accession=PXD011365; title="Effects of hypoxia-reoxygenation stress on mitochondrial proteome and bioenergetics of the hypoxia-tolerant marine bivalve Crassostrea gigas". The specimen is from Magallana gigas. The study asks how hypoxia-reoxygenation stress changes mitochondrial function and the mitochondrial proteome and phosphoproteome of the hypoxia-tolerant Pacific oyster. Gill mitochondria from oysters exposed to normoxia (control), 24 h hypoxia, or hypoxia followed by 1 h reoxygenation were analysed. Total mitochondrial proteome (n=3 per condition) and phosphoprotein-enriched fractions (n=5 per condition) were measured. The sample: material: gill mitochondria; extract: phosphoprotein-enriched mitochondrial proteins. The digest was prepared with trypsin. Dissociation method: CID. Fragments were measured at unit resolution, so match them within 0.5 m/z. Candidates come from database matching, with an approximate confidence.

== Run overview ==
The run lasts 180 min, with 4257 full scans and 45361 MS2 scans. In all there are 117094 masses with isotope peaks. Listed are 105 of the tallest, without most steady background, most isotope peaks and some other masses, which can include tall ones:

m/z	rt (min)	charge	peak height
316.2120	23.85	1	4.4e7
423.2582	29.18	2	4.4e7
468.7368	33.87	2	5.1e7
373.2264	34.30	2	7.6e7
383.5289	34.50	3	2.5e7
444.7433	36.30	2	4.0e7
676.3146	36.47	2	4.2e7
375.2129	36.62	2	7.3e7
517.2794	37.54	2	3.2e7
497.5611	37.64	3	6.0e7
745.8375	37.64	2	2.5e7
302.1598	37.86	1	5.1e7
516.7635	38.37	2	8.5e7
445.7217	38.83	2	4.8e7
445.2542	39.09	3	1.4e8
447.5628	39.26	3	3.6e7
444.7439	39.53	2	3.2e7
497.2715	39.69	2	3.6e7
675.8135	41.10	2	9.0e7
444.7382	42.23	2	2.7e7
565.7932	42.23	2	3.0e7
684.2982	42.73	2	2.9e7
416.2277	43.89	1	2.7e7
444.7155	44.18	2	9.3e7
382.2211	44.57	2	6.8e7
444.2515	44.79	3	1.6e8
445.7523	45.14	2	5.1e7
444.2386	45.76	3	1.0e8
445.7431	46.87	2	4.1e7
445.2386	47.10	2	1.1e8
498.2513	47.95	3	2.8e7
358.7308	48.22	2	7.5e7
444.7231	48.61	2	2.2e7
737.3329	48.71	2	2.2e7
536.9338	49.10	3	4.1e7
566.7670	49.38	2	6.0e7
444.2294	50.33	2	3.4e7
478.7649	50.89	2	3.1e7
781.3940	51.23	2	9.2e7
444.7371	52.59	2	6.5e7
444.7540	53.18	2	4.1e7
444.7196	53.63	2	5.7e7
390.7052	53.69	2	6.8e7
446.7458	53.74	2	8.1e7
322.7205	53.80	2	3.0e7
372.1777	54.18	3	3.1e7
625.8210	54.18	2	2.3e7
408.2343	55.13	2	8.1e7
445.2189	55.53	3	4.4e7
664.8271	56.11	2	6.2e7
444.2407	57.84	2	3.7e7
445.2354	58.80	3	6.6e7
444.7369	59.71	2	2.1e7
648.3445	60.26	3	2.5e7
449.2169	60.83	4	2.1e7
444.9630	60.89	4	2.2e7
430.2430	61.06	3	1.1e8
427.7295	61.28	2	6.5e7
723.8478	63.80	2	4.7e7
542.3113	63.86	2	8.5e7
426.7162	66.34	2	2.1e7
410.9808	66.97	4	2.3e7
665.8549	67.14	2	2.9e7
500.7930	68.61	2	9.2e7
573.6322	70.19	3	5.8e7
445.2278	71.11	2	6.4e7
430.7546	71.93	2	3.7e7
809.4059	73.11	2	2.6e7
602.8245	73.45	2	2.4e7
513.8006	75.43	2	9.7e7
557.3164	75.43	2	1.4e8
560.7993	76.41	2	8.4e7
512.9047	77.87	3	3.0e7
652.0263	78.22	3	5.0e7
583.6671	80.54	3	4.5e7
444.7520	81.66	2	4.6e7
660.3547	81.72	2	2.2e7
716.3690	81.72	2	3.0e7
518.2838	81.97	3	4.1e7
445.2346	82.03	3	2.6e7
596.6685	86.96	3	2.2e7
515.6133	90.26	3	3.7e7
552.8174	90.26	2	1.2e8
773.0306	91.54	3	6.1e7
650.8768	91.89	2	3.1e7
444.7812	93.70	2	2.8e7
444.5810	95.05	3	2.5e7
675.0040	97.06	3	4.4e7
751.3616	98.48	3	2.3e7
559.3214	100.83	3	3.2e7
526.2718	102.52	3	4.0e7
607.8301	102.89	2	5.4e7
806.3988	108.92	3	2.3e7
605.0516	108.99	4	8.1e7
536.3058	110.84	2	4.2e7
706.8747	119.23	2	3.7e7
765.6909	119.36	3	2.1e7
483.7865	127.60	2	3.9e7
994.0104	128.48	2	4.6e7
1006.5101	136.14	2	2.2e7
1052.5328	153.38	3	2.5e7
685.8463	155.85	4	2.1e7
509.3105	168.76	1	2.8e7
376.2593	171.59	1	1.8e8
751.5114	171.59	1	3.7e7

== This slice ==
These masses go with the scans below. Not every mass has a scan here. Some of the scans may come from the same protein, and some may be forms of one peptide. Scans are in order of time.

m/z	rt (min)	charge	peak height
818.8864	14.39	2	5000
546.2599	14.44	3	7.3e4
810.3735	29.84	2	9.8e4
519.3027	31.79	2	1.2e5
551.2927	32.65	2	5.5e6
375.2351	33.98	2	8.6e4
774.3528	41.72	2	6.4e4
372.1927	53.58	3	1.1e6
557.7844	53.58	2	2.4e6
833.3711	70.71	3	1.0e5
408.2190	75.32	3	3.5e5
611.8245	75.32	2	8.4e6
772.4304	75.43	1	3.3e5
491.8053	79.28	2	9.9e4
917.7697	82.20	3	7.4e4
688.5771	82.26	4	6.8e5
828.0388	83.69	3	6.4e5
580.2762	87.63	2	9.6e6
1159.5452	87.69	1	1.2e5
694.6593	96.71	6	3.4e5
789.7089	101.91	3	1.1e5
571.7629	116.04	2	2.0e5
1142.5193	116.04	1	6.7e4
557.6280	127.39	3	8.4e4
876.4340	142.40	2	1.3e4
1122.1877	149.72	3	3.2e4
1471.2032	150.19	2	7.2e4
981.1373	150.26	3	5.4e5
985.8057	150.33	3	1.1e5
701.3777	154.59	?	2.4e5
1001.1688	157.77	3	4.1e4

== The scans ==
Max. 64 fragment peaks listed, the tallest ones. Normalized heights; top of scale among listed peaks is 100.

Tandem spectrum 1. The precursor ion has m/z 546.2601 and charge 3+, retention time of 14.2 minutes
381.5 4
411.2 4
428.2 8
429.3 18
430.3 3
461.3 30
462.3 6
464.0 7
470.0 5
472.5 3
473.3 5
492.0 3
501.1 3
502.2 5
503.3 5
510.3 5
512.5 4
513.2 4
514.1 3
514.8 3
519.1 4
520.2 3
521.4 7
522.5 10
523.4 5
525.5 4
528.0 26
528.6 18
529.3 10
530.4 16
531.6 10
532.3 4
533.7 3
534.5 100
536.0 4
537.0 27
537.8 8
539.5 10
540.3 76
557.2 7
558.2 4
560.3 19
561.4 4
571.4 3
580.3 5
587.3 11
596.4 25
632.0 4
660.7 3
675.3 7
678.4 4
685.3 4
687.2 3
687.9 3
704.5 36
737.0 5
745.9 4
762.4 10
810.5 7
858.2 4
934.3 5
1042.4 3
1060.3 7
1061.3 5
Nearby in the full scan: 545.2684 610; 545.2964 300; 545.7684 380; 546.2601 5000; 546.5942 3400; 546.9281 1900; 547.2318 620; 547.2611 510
Assignment: QTSEEKGDSDVSQVK, probability 0.99
Peak labels: 540.3: precursor-H2O+++ | 704.5: y13++ | 461.3: y4 | 596.4: y11++ | 560.3: y5 | 429.3: b8-H2O++ or b4-NH3 | 530.4: b10-H2O++ | 587.3: y11-H2O++ | 762.4: y7 | 539.5: b10++ | 428.2: b4-H2O | 557.2: b5-H2O | 462.3: y4 isotope | 685.3: b6-H2O | 561.4: y5 isotope

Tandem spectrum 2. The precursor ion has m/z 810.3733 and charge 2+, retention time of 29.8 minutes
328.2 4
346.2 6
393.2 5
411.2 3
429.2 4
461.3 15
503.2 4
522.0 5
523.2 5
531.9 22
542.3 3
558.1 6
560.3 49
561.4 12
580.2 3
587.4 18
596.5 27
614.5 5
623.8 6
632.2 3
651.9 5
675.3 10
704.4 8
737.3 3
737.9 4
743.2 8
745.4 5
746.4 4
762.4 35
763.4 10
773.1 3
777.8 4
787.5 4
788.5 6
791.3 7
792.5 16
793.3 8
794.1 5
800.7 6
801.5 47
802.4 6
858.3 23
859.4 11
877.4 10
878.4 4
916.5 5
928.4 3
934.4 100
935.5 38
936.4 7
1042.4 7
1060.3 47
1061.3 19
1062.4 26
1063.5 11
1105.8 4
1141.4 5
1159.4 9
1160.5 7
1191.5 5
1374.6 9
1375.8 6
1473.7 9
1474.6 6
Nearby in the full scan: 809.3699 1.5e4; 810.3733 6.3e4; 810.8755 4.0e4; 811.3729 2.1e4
Relative to scan 1, this peptide measures about 17.03 Da lighter. Shared peaks include that scan's y4, y5, y7, y11++ and y13++.
Assignment: [-17.0265]-QTSEEKGDSDVSQVK, probability 0.99
Peak labels: 934.4: y9 | 560.3: y5 | 801.5: precursor-H2O++ | 1060.3: b10 | 935.5: y9 isotope | 762.4: y7 | 596.5: y11++ | 1062.4: y10 | 858.3: b8 | 531.9: y10++ | 1061.3: b10 isotope | 587.4: y11-H2O++ | 461.3: y4 | 561.4: y5 isotope | 1063.5: y10 isotope | 763.4: y7 isotope | 877.4: y8 | 675.3: y6 | 1159.4: b11 | 1473.7: b14 | 1374.6: b13 | 743.2: b7 | 704.4: y13++ | 1042.4: b10-H2O | 1160.5: b11 isotope | 558.1: b5 | 1474.6: b14 isotope | 916.5: y9-H2O | 1191.5: y11 | 1141.4: b11-H2O | 745.4: y7-NH3 | 878.4: y8 isotope | 429.2: b4 | 411.2: b4-H2O | 542.3: y5-H2O | 928.4: b9-NH3

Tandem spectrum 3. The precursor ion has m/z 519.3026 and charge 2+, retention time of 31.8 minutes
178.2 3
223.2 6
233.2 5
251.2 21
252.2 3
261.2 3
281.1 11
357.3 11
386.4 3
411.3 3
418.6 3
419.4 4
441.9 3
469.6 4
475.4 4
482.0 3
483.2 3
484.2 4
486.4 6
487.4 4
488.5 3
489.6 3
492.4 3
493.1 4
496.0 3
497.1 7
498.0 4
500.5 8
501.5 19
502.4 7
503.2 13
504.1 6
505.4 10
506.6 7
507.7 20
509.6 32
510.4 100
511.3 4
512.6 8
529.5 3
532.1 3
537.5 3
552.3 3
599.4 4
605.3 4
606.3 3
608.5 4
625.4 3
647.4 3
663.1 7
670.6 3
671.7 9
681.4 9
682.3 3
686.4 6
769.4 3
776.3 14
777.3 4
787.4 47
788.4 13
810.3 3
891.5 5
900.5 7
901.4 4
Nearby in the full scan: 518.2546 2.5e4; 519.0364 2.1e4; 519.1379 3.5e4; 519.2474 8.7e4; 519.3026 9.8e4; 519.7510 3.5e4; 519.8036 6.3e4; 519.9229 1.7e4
Assignment: HLTTVEPLK, probability 0.99
Peak labels: 510.4: precursor-H2O++ | 787.4: y7 | 251.2: b2 | 788.4: y7 isotope | 357.3: y3 | 681.4: b6 | 900.5: y8 | 223.2: a2 | 486.4: y4 | 686.4: y6 | 891.5: b8 | 233.2: b2-H2O | 901.4: y8 isotope | 682.3: b6 isotope | 769.4: y7-H2O | 552.3: b5

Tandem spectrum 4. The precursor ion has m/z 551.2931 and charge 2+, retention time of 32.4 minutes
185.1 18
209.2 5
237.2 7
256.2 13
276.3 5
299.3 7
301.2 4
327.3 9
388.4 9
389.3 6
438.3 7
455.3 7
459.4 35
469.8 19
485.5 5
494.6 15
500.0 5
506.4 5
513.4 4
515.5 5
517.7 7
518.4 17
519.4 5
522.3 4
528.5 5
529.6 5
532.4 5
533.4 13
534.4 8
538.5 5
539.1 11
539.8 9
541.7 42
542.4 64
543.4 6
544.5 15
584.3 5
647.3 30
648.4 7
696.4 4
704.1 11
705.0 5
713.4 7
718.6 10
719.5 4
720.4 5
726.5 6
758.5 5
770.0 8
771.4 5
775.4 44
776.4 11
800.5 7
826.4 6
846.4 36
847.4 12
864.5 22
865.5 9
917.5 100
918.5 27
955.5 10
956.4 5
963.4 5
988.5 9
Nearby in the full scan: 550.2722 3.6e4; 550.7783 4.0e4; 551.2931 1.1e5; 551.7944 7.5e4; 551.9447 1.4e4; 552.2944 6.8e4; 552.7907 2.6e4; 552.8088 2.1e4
Assignment: LAAAQEEIEK, probability 0.99
Peak labels: 917.5: y8 | 542.4: precursor-H2O++ | 775.4: y6 | 846.4: y7 | 459.4: y8++ | 647.3: y5 | 918.5: y8 isotope | 185.1: b2 | 518.4: y4 | 256.2: b3 | 847.4: y7 isotope | 776.4: y6 isotope | 955.5: b9 | 388.4: y6++ | 988.5: y9 | 327.3: b4 | 713.4: b7 | 299.3: a4 | 648.4: y5 isotope | 455.3: b5 | 438.3: b5-NH3 | 826.4: b8 | 519.4: y4 isotope | 584.3: b6 | 956.4: b9 isotope | 696.4: b7-NH3

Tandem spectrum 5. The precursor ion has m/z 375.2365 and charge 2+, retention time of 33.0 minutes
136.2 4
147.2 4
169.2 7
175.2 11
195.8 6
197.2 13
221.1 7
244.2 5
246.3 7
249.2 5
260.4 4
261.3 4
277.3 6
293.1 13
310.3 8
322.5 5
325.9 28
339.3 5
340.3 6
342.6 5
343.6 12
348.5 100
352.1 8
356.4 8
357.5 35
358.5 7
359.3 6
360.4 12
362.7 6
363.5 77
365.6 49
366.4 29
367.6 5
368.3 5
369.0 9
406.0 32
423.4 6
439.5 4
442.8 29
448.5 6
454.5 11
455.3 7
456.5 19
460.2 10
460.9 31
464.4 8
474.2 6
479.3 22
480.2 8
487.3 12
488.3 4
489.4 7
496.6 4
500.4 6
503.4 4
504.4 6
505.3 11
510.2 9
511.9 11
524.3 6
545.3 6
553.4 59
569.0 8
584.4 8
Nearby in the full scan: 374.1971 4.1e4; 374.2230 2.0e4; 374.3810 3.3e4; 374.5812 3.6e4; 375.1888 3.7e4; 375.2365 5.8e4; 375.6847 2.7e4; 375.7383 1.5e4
Assignment: VPPIPAR, probability 0.85; alternatively something unlisted, probability 0.15
Peak labels: 553.4: y5 | 366.4: precursor-H2O++ | 325.9: y6++ | 197.2: b2 | 175.2: y1 | 169.2: a2 | 246.3: y2 | 504.4: b5

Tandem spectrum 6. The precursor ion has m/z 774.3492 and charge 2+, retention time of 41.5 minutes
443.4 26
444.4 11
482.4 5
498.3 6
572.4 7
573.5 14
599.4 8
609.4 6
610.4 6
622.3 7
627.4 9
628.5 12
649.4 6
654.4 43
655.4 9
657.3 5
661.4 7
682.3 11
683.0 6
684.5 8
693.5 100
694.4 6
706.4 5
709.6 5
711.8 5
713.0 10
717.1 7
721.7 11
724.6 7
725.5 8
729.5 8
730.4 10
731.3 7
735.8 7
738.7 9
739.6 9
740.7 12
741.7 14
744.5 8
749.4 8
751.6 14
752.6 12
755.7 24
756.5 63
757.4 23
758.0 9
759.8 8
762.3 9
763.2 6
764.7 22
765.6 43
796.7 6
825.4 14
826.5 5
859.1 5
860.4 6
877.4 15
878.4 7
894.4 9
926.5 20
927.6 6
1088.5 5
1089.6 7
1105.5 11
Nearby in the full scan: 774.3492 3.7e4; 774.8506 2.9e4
Assignment: ALC[+57.0215]NYTGNPNPGGGR, probability 0.90
Peak labels: 654.4: y7 | 765.6: precursor-H2O++ | 443.4: y5 | 926.5: y10 | 877.4: b8-NH3 | 825.4: y9 | 1105.5: b10 | 682.3: y13++ | 444.4: y5 isotope | 894.4: b8 | 655.4: y7 isotope | 762.3: b7-H2O | 622.3: b5 | 878.4: b8-NH3 isotope | 1089.6: y11 | 927.6: y10 isotope | 706.4: b6-NH3 | 826.5: y9 isotope | 1088.5: b10-NH3

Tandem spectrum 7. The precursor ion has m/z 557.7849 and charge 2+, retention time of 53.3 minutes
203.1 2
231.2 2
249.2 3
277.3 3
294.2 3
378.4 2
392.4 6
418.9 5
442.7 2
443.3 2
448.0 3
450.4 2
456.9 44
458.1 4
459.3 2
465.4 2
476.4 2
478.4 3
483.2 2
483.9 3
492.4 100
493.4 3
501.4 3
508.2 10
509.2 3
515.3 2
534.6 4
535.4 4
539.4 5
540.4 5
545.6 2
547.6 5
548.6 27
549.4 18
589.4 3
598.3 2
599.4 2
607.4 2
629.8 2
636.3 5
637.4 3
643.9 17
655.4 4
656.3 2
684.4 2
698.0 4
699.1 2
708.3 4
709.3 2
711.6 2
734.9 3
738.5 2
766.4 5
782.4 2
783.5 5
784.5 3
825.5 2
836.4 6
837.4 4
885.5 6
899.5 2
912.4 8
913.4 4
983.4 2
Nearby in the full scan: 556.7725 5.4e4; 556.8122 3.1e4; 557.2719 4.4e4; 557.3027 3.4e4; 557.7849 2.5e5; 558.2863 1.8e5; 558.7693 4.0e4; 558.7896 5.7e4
Assignment: HRVDQFEAL, probability 0.99
Peak labels: 492.4: b8++ | 456.9: b7++ | 548.6: precursor-H2O++ | 508.2: b4 | 912.4: b7 | 783.5: b6 | 636.3: b5 | 766.4: b6-NH3 | 913.4: b7 isotope | 277.3: b2-NH3 | 509.2: b4 isotope | 294.2: b2 | 784.5: b6 isotope | 203.1: y2 | 983.4: b8

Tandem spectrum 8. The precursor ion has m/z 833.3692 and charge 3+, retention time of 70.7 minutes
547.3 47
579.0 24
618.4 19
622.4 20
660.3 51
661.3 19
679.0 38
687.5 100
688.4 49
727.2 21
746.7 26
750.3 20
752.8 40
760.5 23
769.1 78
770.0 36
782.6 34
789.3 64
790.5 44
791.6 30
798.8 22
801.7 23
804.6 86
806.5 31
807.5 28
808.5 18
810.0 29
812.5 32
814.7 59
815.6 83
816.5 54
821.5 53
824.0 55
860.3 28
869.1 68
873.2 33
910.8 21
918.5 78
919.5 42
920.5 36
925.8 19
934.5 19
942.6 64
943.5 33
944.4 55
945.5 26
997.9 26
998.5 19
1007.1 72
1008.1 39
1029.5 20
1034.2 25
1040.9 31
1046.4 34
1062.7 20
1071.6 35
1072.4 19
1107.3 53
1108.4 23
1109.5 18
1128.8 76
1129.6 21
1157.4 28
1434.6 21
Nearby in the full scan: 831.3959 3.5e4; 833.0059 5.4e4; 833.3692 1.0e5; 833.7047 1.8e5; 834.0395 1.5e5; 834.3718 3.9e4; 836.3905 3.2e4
Assignment: ELNEEM[+15.9949]EAYKAQQEELDEQR, probability 0.99
Peak labels: 687.5: y11++ | 804.6: y13++ | 918.5: y7 | 769.1: y12++ | 1128.8: y18++ | 1007.1: y16++ | 869.1: y14++ | 789.3: y6 | 942.6: y15++ | 660.3: y5 | 547.3: y4 | 919.5: y7 isotope | 752.8: y18+++ | 1071.6: y17++ | 1046.4: y8 | 1157.4: y9-NH3 | 1034.2: b17++ | 1434.6: b12-H2O | 727.2: b12++ | 910.8: b15-H2O++ | 1029.5: y8-NH3 | 618.4: b10-H2O++ | 661.3: y5 isotope

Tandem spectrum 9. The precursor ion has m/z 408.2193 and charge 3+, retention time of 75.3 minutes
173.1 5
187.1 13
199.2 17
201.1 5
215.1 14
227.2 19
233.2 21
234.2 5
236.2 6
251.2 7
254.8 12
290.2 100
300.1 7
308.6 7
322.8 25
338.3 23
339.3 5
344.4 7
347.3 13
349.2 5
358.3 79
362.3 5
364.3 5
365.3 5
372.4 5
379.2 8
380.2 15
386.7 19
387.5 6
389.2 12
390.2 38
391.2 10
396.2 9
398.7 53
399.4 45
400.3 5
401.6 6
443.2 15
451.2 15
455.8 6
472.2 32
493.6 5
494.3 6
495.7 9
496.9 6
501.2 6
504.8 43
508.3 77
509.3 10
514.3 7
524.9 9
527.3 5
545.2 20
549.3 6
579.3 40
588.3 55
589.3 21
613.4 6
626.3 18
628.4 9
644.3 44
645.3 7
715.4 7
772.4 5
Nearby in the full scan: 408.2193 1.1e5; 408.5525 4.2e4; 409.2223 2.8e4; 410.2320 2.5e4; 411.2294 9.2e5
Assignment: TIASDGVAGLYR, probability 0.99
Peak labels: 290.2: y5++ | 358.3: b8++ | 508.3: y4 | 644.3: b7 | 504.8: y10++ | 579.3: y5 | 322.8: b7++ | 338.3: y2 | 545.2: b6 | 386.7: b9++ | 626.3: b7-H2O | 443.2: b10++ | 451.2: y3 | 215.1: b2 | 187.1: a2 | 254.8: y4++ | 509.3: y4 isotope | 524.9: b11++ | 715.4: b8 | 645.3: b7 isotope | 527.3: b6-H2O | 772.4: b9

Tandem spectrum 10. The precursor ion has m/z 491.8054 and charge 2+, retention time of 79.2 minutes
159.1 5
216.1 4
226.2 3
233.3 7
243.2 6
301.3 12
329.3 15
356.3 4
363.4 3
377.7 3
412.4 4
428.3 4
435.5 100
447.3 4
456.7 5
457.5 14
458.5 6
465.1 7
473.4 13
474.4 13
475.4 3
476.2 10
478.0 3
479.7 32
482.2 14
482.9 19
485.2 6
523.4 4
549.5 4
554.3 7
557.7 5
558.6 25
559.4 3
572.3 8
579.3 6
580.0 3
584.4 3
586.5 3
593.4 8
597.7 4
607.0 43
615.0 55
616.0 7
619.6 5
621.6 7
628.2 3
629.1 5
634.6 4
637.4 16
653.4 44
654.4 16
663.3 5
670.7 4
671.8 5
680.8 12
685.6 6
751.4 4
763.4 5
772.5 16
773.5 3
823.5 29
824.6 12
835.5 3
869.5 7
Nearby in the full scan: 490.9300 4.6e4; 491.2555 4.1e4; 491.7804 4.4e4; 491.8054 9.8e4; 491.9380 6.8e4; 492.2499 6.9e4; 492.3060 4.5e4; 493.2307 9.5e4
Assignment: IPSLNAIVR, probability 0.95
Peak labels: 435.5: y8++ | 482.9: precursor-H2O++ | 772.5: y7 | 572.3: y5 | 869.5: y8 | 579.3: b6-NH3 | 685.6: y6 | 773.5: y7 isotope

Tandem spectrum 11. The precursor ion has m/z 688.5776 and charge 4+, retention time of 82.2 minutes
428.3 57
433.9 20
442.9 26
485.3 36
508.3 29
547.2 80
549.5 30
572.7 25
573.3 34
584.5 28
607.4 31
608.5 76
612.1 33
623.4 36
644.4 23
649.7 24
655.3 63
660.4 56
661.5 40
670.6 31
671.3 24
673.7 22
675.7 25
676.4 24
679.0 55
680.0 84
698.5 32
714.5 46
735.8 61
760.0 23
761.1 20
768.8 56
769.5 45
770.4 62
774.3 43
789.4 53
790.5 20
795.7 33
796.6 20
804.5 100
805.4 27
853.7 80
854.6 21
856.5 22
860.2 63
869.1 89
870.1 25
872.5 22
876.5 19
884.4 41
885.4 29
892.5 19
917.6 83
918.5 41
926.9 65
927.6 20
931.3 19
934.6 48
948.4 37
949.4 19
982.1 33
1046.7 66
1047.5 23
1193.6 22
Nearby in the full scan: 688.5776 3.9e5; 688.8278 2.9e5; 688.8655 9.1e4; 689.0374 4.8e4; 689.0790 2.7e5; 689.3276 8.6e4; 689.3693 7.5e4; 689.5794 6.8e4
Against scan 8, this peptide measures about 253.20 Da heavier. Recurring here: that scan's y4, y5, y6, y7, y12++, y13++ and y14++. Shifted by that mass, divided by the ion's charge: that scan's b12++ to 853.7 (b14++ here).
Assignment: IRELNEEMEAYKAQQEELDEQR, probability 0.99
Peak labels: 804.5: y13++ | 869.1: y14++ | 917.6: b15++ | 853.7: b14++ | 547.2: y4 | 1046.7: b17++ or y8 | 660.4: y5 | 768.8: y12++ | 789.4: y6 | 934.6: y15++ | 918.5: y7 | 623.4: y15+++ or y10++ | 982.1: b16++ | 508.3: b8++ | 442.9: b7++ | 760.0: y12-H2O++ | 856.5: a7 | 790.5: y6 isotope

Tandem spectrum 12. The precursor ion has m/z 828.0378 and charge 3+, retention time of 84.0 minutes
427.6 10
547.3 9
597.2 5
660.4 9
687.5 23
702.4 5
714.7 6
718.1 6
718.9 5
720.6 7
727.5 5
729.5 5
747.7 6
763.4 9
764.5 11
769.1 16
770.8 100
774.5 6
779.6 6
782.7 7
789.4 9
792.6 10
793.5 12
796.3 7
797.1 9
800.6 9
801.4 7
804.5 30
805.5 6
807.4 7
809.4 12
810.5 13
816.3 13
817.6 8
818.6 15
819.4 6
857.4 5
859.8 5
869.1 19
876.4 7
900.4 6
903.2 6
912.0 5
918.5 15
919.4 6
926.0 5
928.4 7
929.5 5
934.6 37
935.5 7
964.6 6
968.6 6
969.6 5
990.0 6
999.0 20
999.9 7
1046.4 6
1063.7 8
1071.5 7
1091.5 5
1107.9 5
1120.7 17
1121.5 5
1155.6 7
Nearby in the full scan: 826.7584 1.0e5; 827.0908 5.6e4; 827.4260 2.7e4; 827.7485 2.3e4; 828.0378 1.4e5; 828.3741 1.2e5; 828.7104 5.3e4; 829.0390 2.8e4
Compared with scan 8, this peptide measures about 15.99 Da lighter. The peaks in common include that scan's y5, y6, y7, y8, y11++, y12++, y13++ and y14++. Moved by the same mass, divided by the ion's charge: that scan's y15++ to 934.6, y16++ to 999.0, y17++ to 1063.7, y18++ to 1120.7.
Assignment: ELNEEMEAYKAQQEELDEQR, probability 0.99
Peak labels: 934.6: y15++ | 804.5: y13++ | 687.5: y11++ | 999.0: y16++ | 869.1: y14++ | 1120.7: y18++ | 769.1: y12++ | 918.5: y7 | 547.3: y4 | 789.4: y6 | 660.4: y5 | 1063.7: y17++ | 928.4: b8-H2O | 1046.4: y8 | 968.6: b16++ | 900.4: y7-H2O | 919.4: y7 isotope | 857.4: b7-H2O | 1091.5: b9-H2O | 912.0: b15++

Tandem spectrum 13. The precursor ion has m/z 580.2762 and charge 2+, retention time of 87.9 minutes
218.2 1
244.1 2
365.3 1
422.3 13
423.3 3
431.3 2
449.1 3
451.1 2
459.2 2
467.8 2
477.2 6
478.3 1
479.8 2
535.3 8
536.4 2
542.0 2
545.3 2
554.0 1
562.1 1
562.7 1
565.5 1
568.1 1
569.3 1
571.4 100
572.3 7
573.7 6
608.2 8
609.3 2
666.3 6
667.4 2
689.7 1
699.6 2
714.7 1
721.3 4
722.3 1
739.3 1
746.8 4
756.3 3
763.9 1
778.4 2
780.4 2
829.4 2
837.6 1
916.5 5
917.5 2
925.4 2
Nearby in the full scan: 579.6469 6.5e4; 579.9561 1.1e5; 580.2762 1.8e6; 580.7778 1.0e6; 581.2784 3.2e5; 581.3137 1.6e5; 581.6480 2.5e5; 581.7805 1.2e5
Assignment: QDSYMLGFAK, probability 0.99
Peak labels: 571.4: precursor-H2O++ | 422.3: y4 | 608.2: b5-NH3 | 535.3: y5 | 666.3: y6 | 477.2: b4-NH3 | 916.5: y8 | 721.3: b6-NH3 | 423.3: y4 isotope | 667.4: y6 isotope | 536.4: y5 isotope | 829.4: y7 | 917.5: y8 isotope | 609.3: b5-NH3 isotope | 722.3: b6-NH3 isotope | 478.3: b4-NH3 isotope

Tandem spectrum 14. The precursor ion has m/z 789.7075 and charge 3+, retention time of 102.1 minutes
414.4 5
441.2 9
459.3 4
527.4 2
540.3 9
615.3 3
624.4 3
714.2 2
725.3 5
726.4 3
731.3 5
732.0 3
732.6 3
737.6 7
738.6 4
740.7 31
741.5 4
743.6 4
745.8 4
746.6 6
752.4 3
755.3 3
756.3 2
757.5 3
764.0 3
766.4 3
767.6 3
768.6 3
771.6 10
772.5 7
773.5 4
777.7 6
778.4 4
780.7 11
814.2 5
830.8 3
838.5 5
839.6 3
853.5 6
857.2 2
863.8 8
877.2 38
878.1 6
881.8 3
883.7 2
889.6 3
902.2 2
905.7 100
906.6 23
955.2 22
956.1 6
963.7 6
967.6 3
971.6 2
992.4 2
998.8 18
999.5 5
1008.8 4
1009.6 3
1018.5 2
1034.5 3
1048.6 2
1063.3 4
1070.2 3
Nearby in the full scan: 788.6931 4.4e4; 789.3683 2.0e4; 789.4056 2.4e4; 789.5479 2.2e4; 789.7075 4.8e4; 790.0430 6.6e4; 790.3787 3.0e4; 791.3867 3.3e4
Assignment: [+42.0106]-AEESVGPGIVEWYGGGDRPGHR, probability 0.85; alternatively something unlisted, probability 0.15
Peak labels: 905.7: y17++ | 877.2: y16++ | 955.2: y18++ | 998.8: y19++ | 441.2: b4-H2O | 540.3: b5-H2O | 459.3: b4 | 615.3: b6

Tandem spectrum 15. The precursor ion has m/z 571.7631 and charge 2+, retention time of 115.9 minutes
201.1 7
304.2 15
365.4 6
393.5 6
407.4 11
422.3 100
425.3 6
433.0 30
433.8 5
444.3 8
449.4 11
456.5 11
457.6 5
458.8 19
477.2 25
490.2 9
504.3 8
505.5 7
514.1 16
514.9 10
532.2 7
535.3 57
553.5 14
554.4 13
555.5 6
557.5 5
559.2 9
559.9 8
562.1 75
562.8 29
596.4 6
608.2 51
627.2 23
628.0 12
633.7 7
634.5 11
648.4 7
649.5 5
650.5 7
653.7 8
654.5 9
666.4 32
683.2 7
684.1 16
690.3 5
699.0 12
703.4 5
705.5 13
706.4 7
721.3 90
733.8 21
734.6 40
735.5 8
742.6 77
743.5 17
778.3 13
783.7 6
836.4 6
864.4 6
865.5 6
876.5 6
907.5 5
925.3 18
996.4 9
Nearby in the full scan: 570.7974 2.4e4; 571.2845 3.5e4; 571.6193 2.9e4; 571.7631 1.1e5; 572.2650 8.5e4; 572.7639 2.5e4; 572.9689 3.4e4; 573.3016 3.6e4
Against scan 13, this peptide measures about 17.03 Da lighter. Shared peaks include scan 13's y4, y5 and y6.
Assignment: [-17.0265]-QDSYMLGFAK, probability 0.99
Peak labels: 422.3: y4 | 721.3: b6 | 535.3: y5 | 608.2: b5 | 666.4: y6 | 477.2: b4 | 458.8: y8++ | 925.3: b8 | 778.3: b7 | 996.4: b9 | 648.4: y6-H2O | 201.1: y2-NH3 | 365.4: y3 | 703.4: b6-H2O | 907.5: b8-H2O

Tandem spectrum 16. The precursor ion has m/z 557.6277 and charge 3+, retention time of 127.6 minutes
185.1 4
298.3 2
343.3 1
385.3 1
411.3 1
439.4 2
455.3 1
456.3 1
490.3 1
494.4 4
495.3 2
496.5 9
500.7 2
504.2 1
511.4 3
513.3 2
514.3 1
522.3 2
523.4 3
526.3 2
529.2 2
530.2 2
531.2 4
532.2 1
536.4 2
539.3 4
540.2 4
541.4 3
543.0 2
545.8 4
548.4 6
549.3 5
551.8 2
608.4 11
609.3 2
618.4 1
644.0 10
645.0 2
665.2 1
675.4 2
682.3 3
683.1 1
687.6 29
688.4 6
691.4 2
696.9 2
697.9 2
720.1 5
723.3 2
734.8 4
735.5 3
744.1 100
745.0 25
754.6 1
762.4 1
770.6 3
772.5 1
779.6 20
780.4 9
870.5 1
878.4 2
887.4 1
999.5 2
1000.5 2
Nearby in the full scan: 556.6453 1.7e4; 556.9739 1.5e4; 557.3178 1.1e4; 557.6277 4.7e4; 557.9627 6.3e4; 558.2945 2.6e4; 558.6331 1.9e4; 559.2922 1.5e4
Assignment: no confident match

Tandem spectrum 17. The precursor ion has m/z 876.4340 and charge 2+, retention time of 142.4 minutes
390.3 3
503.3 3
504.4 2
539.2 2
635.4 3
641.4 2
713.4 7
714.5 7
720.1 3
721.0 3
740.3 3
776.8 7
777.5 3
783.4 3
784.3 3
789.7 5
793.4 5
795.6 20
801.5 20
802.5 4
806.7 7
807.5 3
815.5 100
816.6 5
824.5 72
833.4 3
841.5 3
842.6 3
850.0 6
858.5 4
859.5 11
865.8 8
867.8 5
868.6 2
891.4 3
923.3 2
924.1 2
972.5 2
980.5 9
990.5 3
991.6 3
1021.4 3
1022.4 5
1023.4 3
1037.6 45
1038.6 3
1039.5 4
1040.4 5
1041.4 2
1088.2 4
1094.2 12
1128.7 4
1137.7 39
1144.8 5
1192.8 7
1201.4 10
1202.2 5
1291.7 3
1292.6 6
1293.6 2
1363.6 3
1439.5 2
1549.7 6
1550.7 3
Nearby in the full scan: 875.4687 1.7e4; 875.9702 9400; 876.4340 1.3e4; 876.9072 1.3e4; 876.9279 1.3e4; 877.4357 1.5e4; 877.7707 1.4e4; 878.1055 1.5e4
Assignment: EALFGDENYPILWGK, probability 0.90
Peak labels: 859.5: y7-NH3 or b8-NH3 | 713.4: y6 | 1022.4: b9-NH3 | 1039.5: b9 | 1021.4: b9-H2O | 1023.4: b9-NH3 isotope | 503.3: y4 | 990.5: y8 | 390.3: y3 | 1291.7: y11

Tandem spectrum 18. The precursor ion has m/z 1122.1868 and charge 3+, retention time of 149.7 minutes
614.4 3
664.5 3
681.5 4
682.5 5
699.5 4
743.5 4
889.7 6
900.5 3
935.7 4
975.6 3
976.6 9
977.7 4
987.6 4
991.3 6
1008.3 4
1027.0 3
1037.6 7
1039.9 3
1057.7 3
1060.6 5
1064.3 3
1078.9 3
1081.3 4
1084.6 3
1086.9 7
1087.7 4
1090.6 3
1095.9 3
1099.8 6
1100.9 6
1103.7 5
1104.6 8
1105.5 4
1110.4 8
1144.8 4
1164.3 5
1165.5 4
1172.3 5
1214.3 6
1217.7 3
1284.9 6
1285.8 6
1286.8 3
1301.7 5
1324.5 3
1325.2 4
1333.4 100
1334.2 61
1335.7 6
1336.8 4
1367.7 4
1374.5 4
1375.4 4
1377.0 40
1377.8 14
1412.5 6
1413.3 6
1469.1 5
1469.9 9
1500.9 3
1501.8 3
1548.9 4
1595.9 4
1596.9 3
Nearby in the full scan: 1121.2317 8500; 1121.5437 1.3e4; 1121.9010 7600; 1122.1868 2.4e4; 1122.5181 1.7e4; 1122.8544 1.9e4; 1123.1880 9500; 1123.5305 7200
Assignment: LALENASPPQGINYVMHTFDQPTEC[+57.0215]SVC[+57.0215]GK selected as M+1, probability 0.80; alternatively LALENASPPQGIN[+0.9840]YVMHTFDQPTEC[+57.0215]SVC[+57.0215]GK, probability 0.05; alternatively something unlisted, probability 0.15
Deamidation and a 13C precursor both add about 1 Da.
Peak labels (first sequence): 1333.4: y23++ | 1377.0: y24++

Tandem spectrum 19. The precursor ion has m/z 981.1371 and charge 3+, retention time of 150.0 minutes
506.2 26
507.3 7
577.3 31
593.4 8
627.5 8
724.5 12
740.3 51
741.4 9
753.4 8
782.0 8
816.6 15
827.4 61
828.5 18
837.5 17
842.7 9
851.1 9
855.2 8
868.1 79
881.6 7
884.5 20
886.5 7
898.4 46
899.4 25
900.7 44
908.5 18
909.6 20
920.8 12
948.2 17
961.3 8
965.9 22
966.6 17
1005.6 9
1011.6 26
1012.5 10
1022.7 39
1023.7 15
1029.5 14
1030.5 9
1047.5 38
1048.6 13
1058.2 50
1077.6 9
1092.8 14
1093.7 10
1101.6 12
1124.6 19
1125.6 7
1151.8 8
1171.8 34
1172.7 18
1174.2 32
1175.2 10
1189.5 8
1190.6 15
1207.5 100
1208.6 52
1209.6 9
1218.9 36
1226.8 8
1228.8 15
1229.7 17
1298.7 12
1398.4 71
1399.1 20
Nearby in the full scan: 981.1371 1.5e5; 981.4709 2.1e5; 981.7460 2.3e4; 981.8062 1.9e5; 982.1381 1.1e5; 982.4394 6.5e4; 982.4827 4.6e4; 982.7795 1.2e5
Assignment: EGILNDEIYC[+57.0215]PPETSVLLASYAC[+57.0215]QAK, probability 0.90
Peak labels: 1207.5: b10 | 868.1: y16++ | 1398.4: b25++ | 827.4: y7 | 1208.6: b10 isotope | 740.3: y6 | 1058.2: b19++ | 898.4: y8 | 1022.7: b18++ | 1047.5: b9 | 1218.9: b22++ | 1174.2: b21-H2O++ | 577.3: y5 | 506.2: y4 | 1011.6: y9 | 899.4: y8 isotope | 965.9: b17++ | 909.6: b16++ | 884.5: b8 | 1124.6: y10 | 828.5: y7 isotope | 948.2: y17++ | 816.6: b14++ | 1029.5: y18++ or b9-H2O | 1092.8: b20-H2O++ | 1048.6: b9 isotope | 1101.6: b20++ | 1298.7: b23++ | 1012.5: y9 isotope | 851.1: b15-H2O++ | 741.4: y6 isotope | 1189.5: b10-H2O | 753.4: b7-H2O | 1125.6: y10 isotope | 507.3: y4 isotope

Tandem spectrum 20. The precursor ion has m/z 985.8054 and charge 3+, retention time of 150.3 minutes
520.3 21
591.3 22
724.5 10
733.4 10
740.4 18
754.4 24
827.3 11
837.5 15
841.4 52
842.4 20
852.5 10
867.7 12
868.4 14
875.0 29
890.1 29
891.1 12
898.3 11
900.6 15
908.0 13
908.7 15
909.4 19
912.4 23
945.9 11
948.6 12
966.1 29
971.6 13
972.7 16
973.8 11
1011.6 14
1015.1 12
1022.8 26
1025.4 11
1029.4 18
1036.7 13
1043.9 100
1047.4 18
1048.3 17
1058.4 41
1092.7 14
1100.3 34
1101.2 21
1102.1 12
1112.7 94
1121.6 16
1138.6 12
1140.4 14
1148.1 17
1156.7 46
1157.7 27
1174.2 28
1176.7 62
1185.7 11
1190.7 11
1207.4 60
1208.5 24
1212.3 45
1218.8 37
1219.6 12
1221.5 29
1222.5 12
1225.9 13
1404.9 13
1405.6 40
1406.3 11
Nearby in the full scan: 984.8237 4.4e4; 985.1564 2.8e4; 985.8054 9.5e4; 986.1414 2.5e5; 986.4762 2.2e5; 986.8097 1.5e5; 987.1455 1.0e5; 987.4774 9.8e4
Assignment: EGILNDEIYC[+57.0215]PPETSVLLASYAC[+71.0371]QAK, probability 0.40; alternatively something unlisted, probability 0.60
Peak labels: 1207.4: b10 | 841.4: y7 | 1058.4: b19++ | 1405.6: b25++ | 1218.8: b22++ | 875.0: y16++ | 966.1: b17++ | 1174.2: b21-H2O++ | 754.4: y6 | 1208.5: b10 isotope | 912.4: y8 | 591.3: y5 | 520.3: y4 | 842.4: y7 isotope | 909.4: b16++ | 1047.4: b9 | 1036.7: y18++ | 1138.6: y10 | 1025.4: y9

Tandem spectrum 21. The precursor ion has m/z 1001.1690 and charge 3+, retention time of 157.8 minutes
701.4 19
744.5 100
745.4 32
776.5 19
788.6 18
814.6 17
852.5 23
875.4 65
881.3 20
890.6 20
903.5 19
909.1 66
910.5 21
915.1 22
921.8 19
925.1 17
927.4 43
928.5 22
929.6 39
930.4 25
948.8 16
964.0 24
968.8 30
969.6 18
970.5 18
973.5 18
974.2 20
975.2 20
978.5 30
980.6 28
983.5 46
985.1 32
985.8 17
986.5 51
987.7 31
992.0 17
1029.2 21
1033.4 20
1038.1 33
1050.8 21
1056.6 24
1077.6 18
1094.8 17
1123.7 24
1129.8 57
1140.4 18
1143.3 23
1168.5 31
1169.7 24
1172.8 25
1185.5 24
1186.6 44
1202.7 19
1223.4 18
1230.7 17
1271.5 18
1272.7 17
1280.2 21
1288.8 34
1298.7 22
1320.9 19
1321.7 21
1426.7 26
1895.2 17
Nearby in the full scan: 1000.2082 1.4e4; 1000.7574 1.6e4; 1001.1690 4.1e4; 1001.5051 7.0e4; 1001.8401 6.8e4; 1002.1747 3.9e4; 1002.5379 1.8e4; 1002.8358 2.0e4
Assignment: DNETLQLIEEIQSSIGDLQMPANTTLK, probability 0.90
Peak labels: 744.5: y7 | 909.1: y17++ | 875.4: y8 | 1129.8: b20++ | 986.5: y9-NH3 | 927.4: b8 | 1288.8: y12 | 1038.1: y19++ | 745.4: y7 isotope | 987.7: y9-NH3 isotope | 1168.5: b10-NH3 | 1426.7: b12 | 1056.6: b9 | 1169.7: b10-NH3 isotope | 1185.5: b10 | 852.5: y16++ | 928.5: b8 isotope | 1298.7: b11 | 910.5: b8-NH3 | 701.4: y13++ or b6 | 788.6: y15++ | 973.5: y18++ | 1094.8: y20++

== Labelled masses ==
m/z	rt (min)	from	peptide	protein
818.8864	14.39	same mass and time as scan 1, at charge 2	QTSEEKGDSDVSQVK	Uncharacterized protein (K1RWS4)
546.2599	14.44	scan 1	QTSEEKGDSDVSQVK	Uncharacterized protein (K1RWS4)
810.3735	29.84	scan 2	[-17.0265]-QTSEEKGDSDVSQVK	Uncharacterized protein (K1RWS4)
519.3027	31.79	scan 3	HLTTVEPLK	Importin-9 (K1PS69)
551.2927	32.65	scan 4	LAAAQEEIEK	Radixin (K1PUJ1)
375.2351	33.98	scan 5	VPPIPAR	Guanine nucleotide exchange factor VAV2 (A0A8W8L5K6)
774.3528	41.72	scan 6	ALC[+57.0215]NYTGNPNPGGGR	Guanine nucleotide exchange factor VAV2 (A0A8W8L5K6)
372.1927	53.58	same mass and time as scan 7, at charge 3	HRVDQFEAL	Radixin (K1PUJ1)
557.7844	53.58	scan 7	HRVDQFEAL	Radixin (K1PUJ1)
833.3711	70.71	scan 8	ELNEEM[+15.9949]EAYKAQQEELDEQR	Radixin (K1PUJ1)
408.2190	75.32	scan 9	TIASDGVAGLYR	ADP/ATP translocase (K1R0Y9)
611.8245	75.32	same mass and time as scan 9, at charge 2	TIASDGVAGLYR	ADP/ATP translocase (K1R0Y9)
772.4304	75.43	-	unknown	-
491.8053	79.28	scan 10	IPSLNAIVR	Peptidase M20 dimerisation domain-containing protein (A0A8W8M411)
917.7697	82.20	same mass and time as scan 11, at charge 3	IRELNEEMEAYKAQQEELDEQR	Radixin (K1PUJ1)
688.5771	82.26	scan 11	IRELNEEMEAYKAQQEELDEQR	Radixin (K1PUJ1)
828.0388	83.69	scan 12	ELNEEMEAYKAQQEELDEQR	Radixin (K1PUJ1)
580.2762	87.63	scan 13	QDSYMLGFAK	ADP/ATP translocase (K1R0Y9)
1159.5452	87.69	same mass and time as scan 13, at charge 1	QDSYMLGFAK	ADP/ATP translocase (K1R0Y9)
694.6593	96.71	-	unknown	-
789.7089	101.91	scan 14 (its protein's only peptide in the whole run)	[+42.0106]-AEESVGPGIVEWYGGGDRPGHR	Arginyl-tRNA--protein transferase 1 (K1QCZ5) (rests on one peptide)
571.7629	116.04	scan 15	[-17.0265]-QDSYMLGFAK	ADP/ATP translocase (K1R0Y9)
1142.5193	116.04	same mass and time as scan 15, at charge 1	[-17.0265]-QDSYMLGFAK	ADP/ATP translocase (K1R0Y9)
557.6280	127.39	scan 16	unknown	-
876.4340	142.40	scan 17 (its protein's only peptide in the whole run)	EALFGDENYPILWGK	Phospholipid/glycerol acyltransferase domain-containing protein (A0A8W8JIY6) (rests on one peptide)
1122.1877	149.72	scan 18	LALENASPPQGINYVMHTFDQPTEC[+57.0215]SVC[+57.0215]GK selected as M+1 (uncertain)	Guanine nucleotide exchange factor VAV2 (A0A8W8L5K6)
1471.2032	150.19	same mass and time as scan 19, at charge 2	EGILNDEIYC[+57.0215]PPETSVLLASYAC[+57.0215]QAK	Radixin (K1PUJ1)
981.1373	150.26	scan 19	EGILNDEIYC[+57.0215]PPETSVLLASYAC[+57.0215]QAK	Radixin (K1PUJ1)
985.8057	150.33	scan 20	EGILNDEIYC[+57.0215]PPETSVLLASYAC[+71.0371]QAK (only a guess)	Radixin (K1PUJ1), if the peptide is right
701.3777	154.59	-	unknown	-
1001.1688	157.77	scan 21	DNETLQLIEEIQSSIGDLQMPANTTLK	Guanine nucleotide exchange factor VAV2 (A0A8W8L5K6)

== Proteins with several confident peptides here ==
- Scans 4, 7, 8, 11, 12 and 19: 5 peptides of Radixin (CGI_10017309, K1PUJ1, Magallana gigas). These scans cover residues 125-150, 382-403, 431-440 and 580-588 of its 588 residues. Scan 20 may belong here too.
- Scans 5, 6, 18 and 21: 4 peptides of Guanine nucleotide exchange factor VAV2 (A0A8W8L5K6, Magallana gigas). These scans cover residues 388-414, 528-557, 593-599 and 652-666 of its 937 residues.
- Scans 9, 13 and 15: 2 peptides of ADP/ATP translocase (CGI_10025401, K1R0Y9, Magallana gigas). These scans cover residues 105-114 and 166-177 of its 306 residues.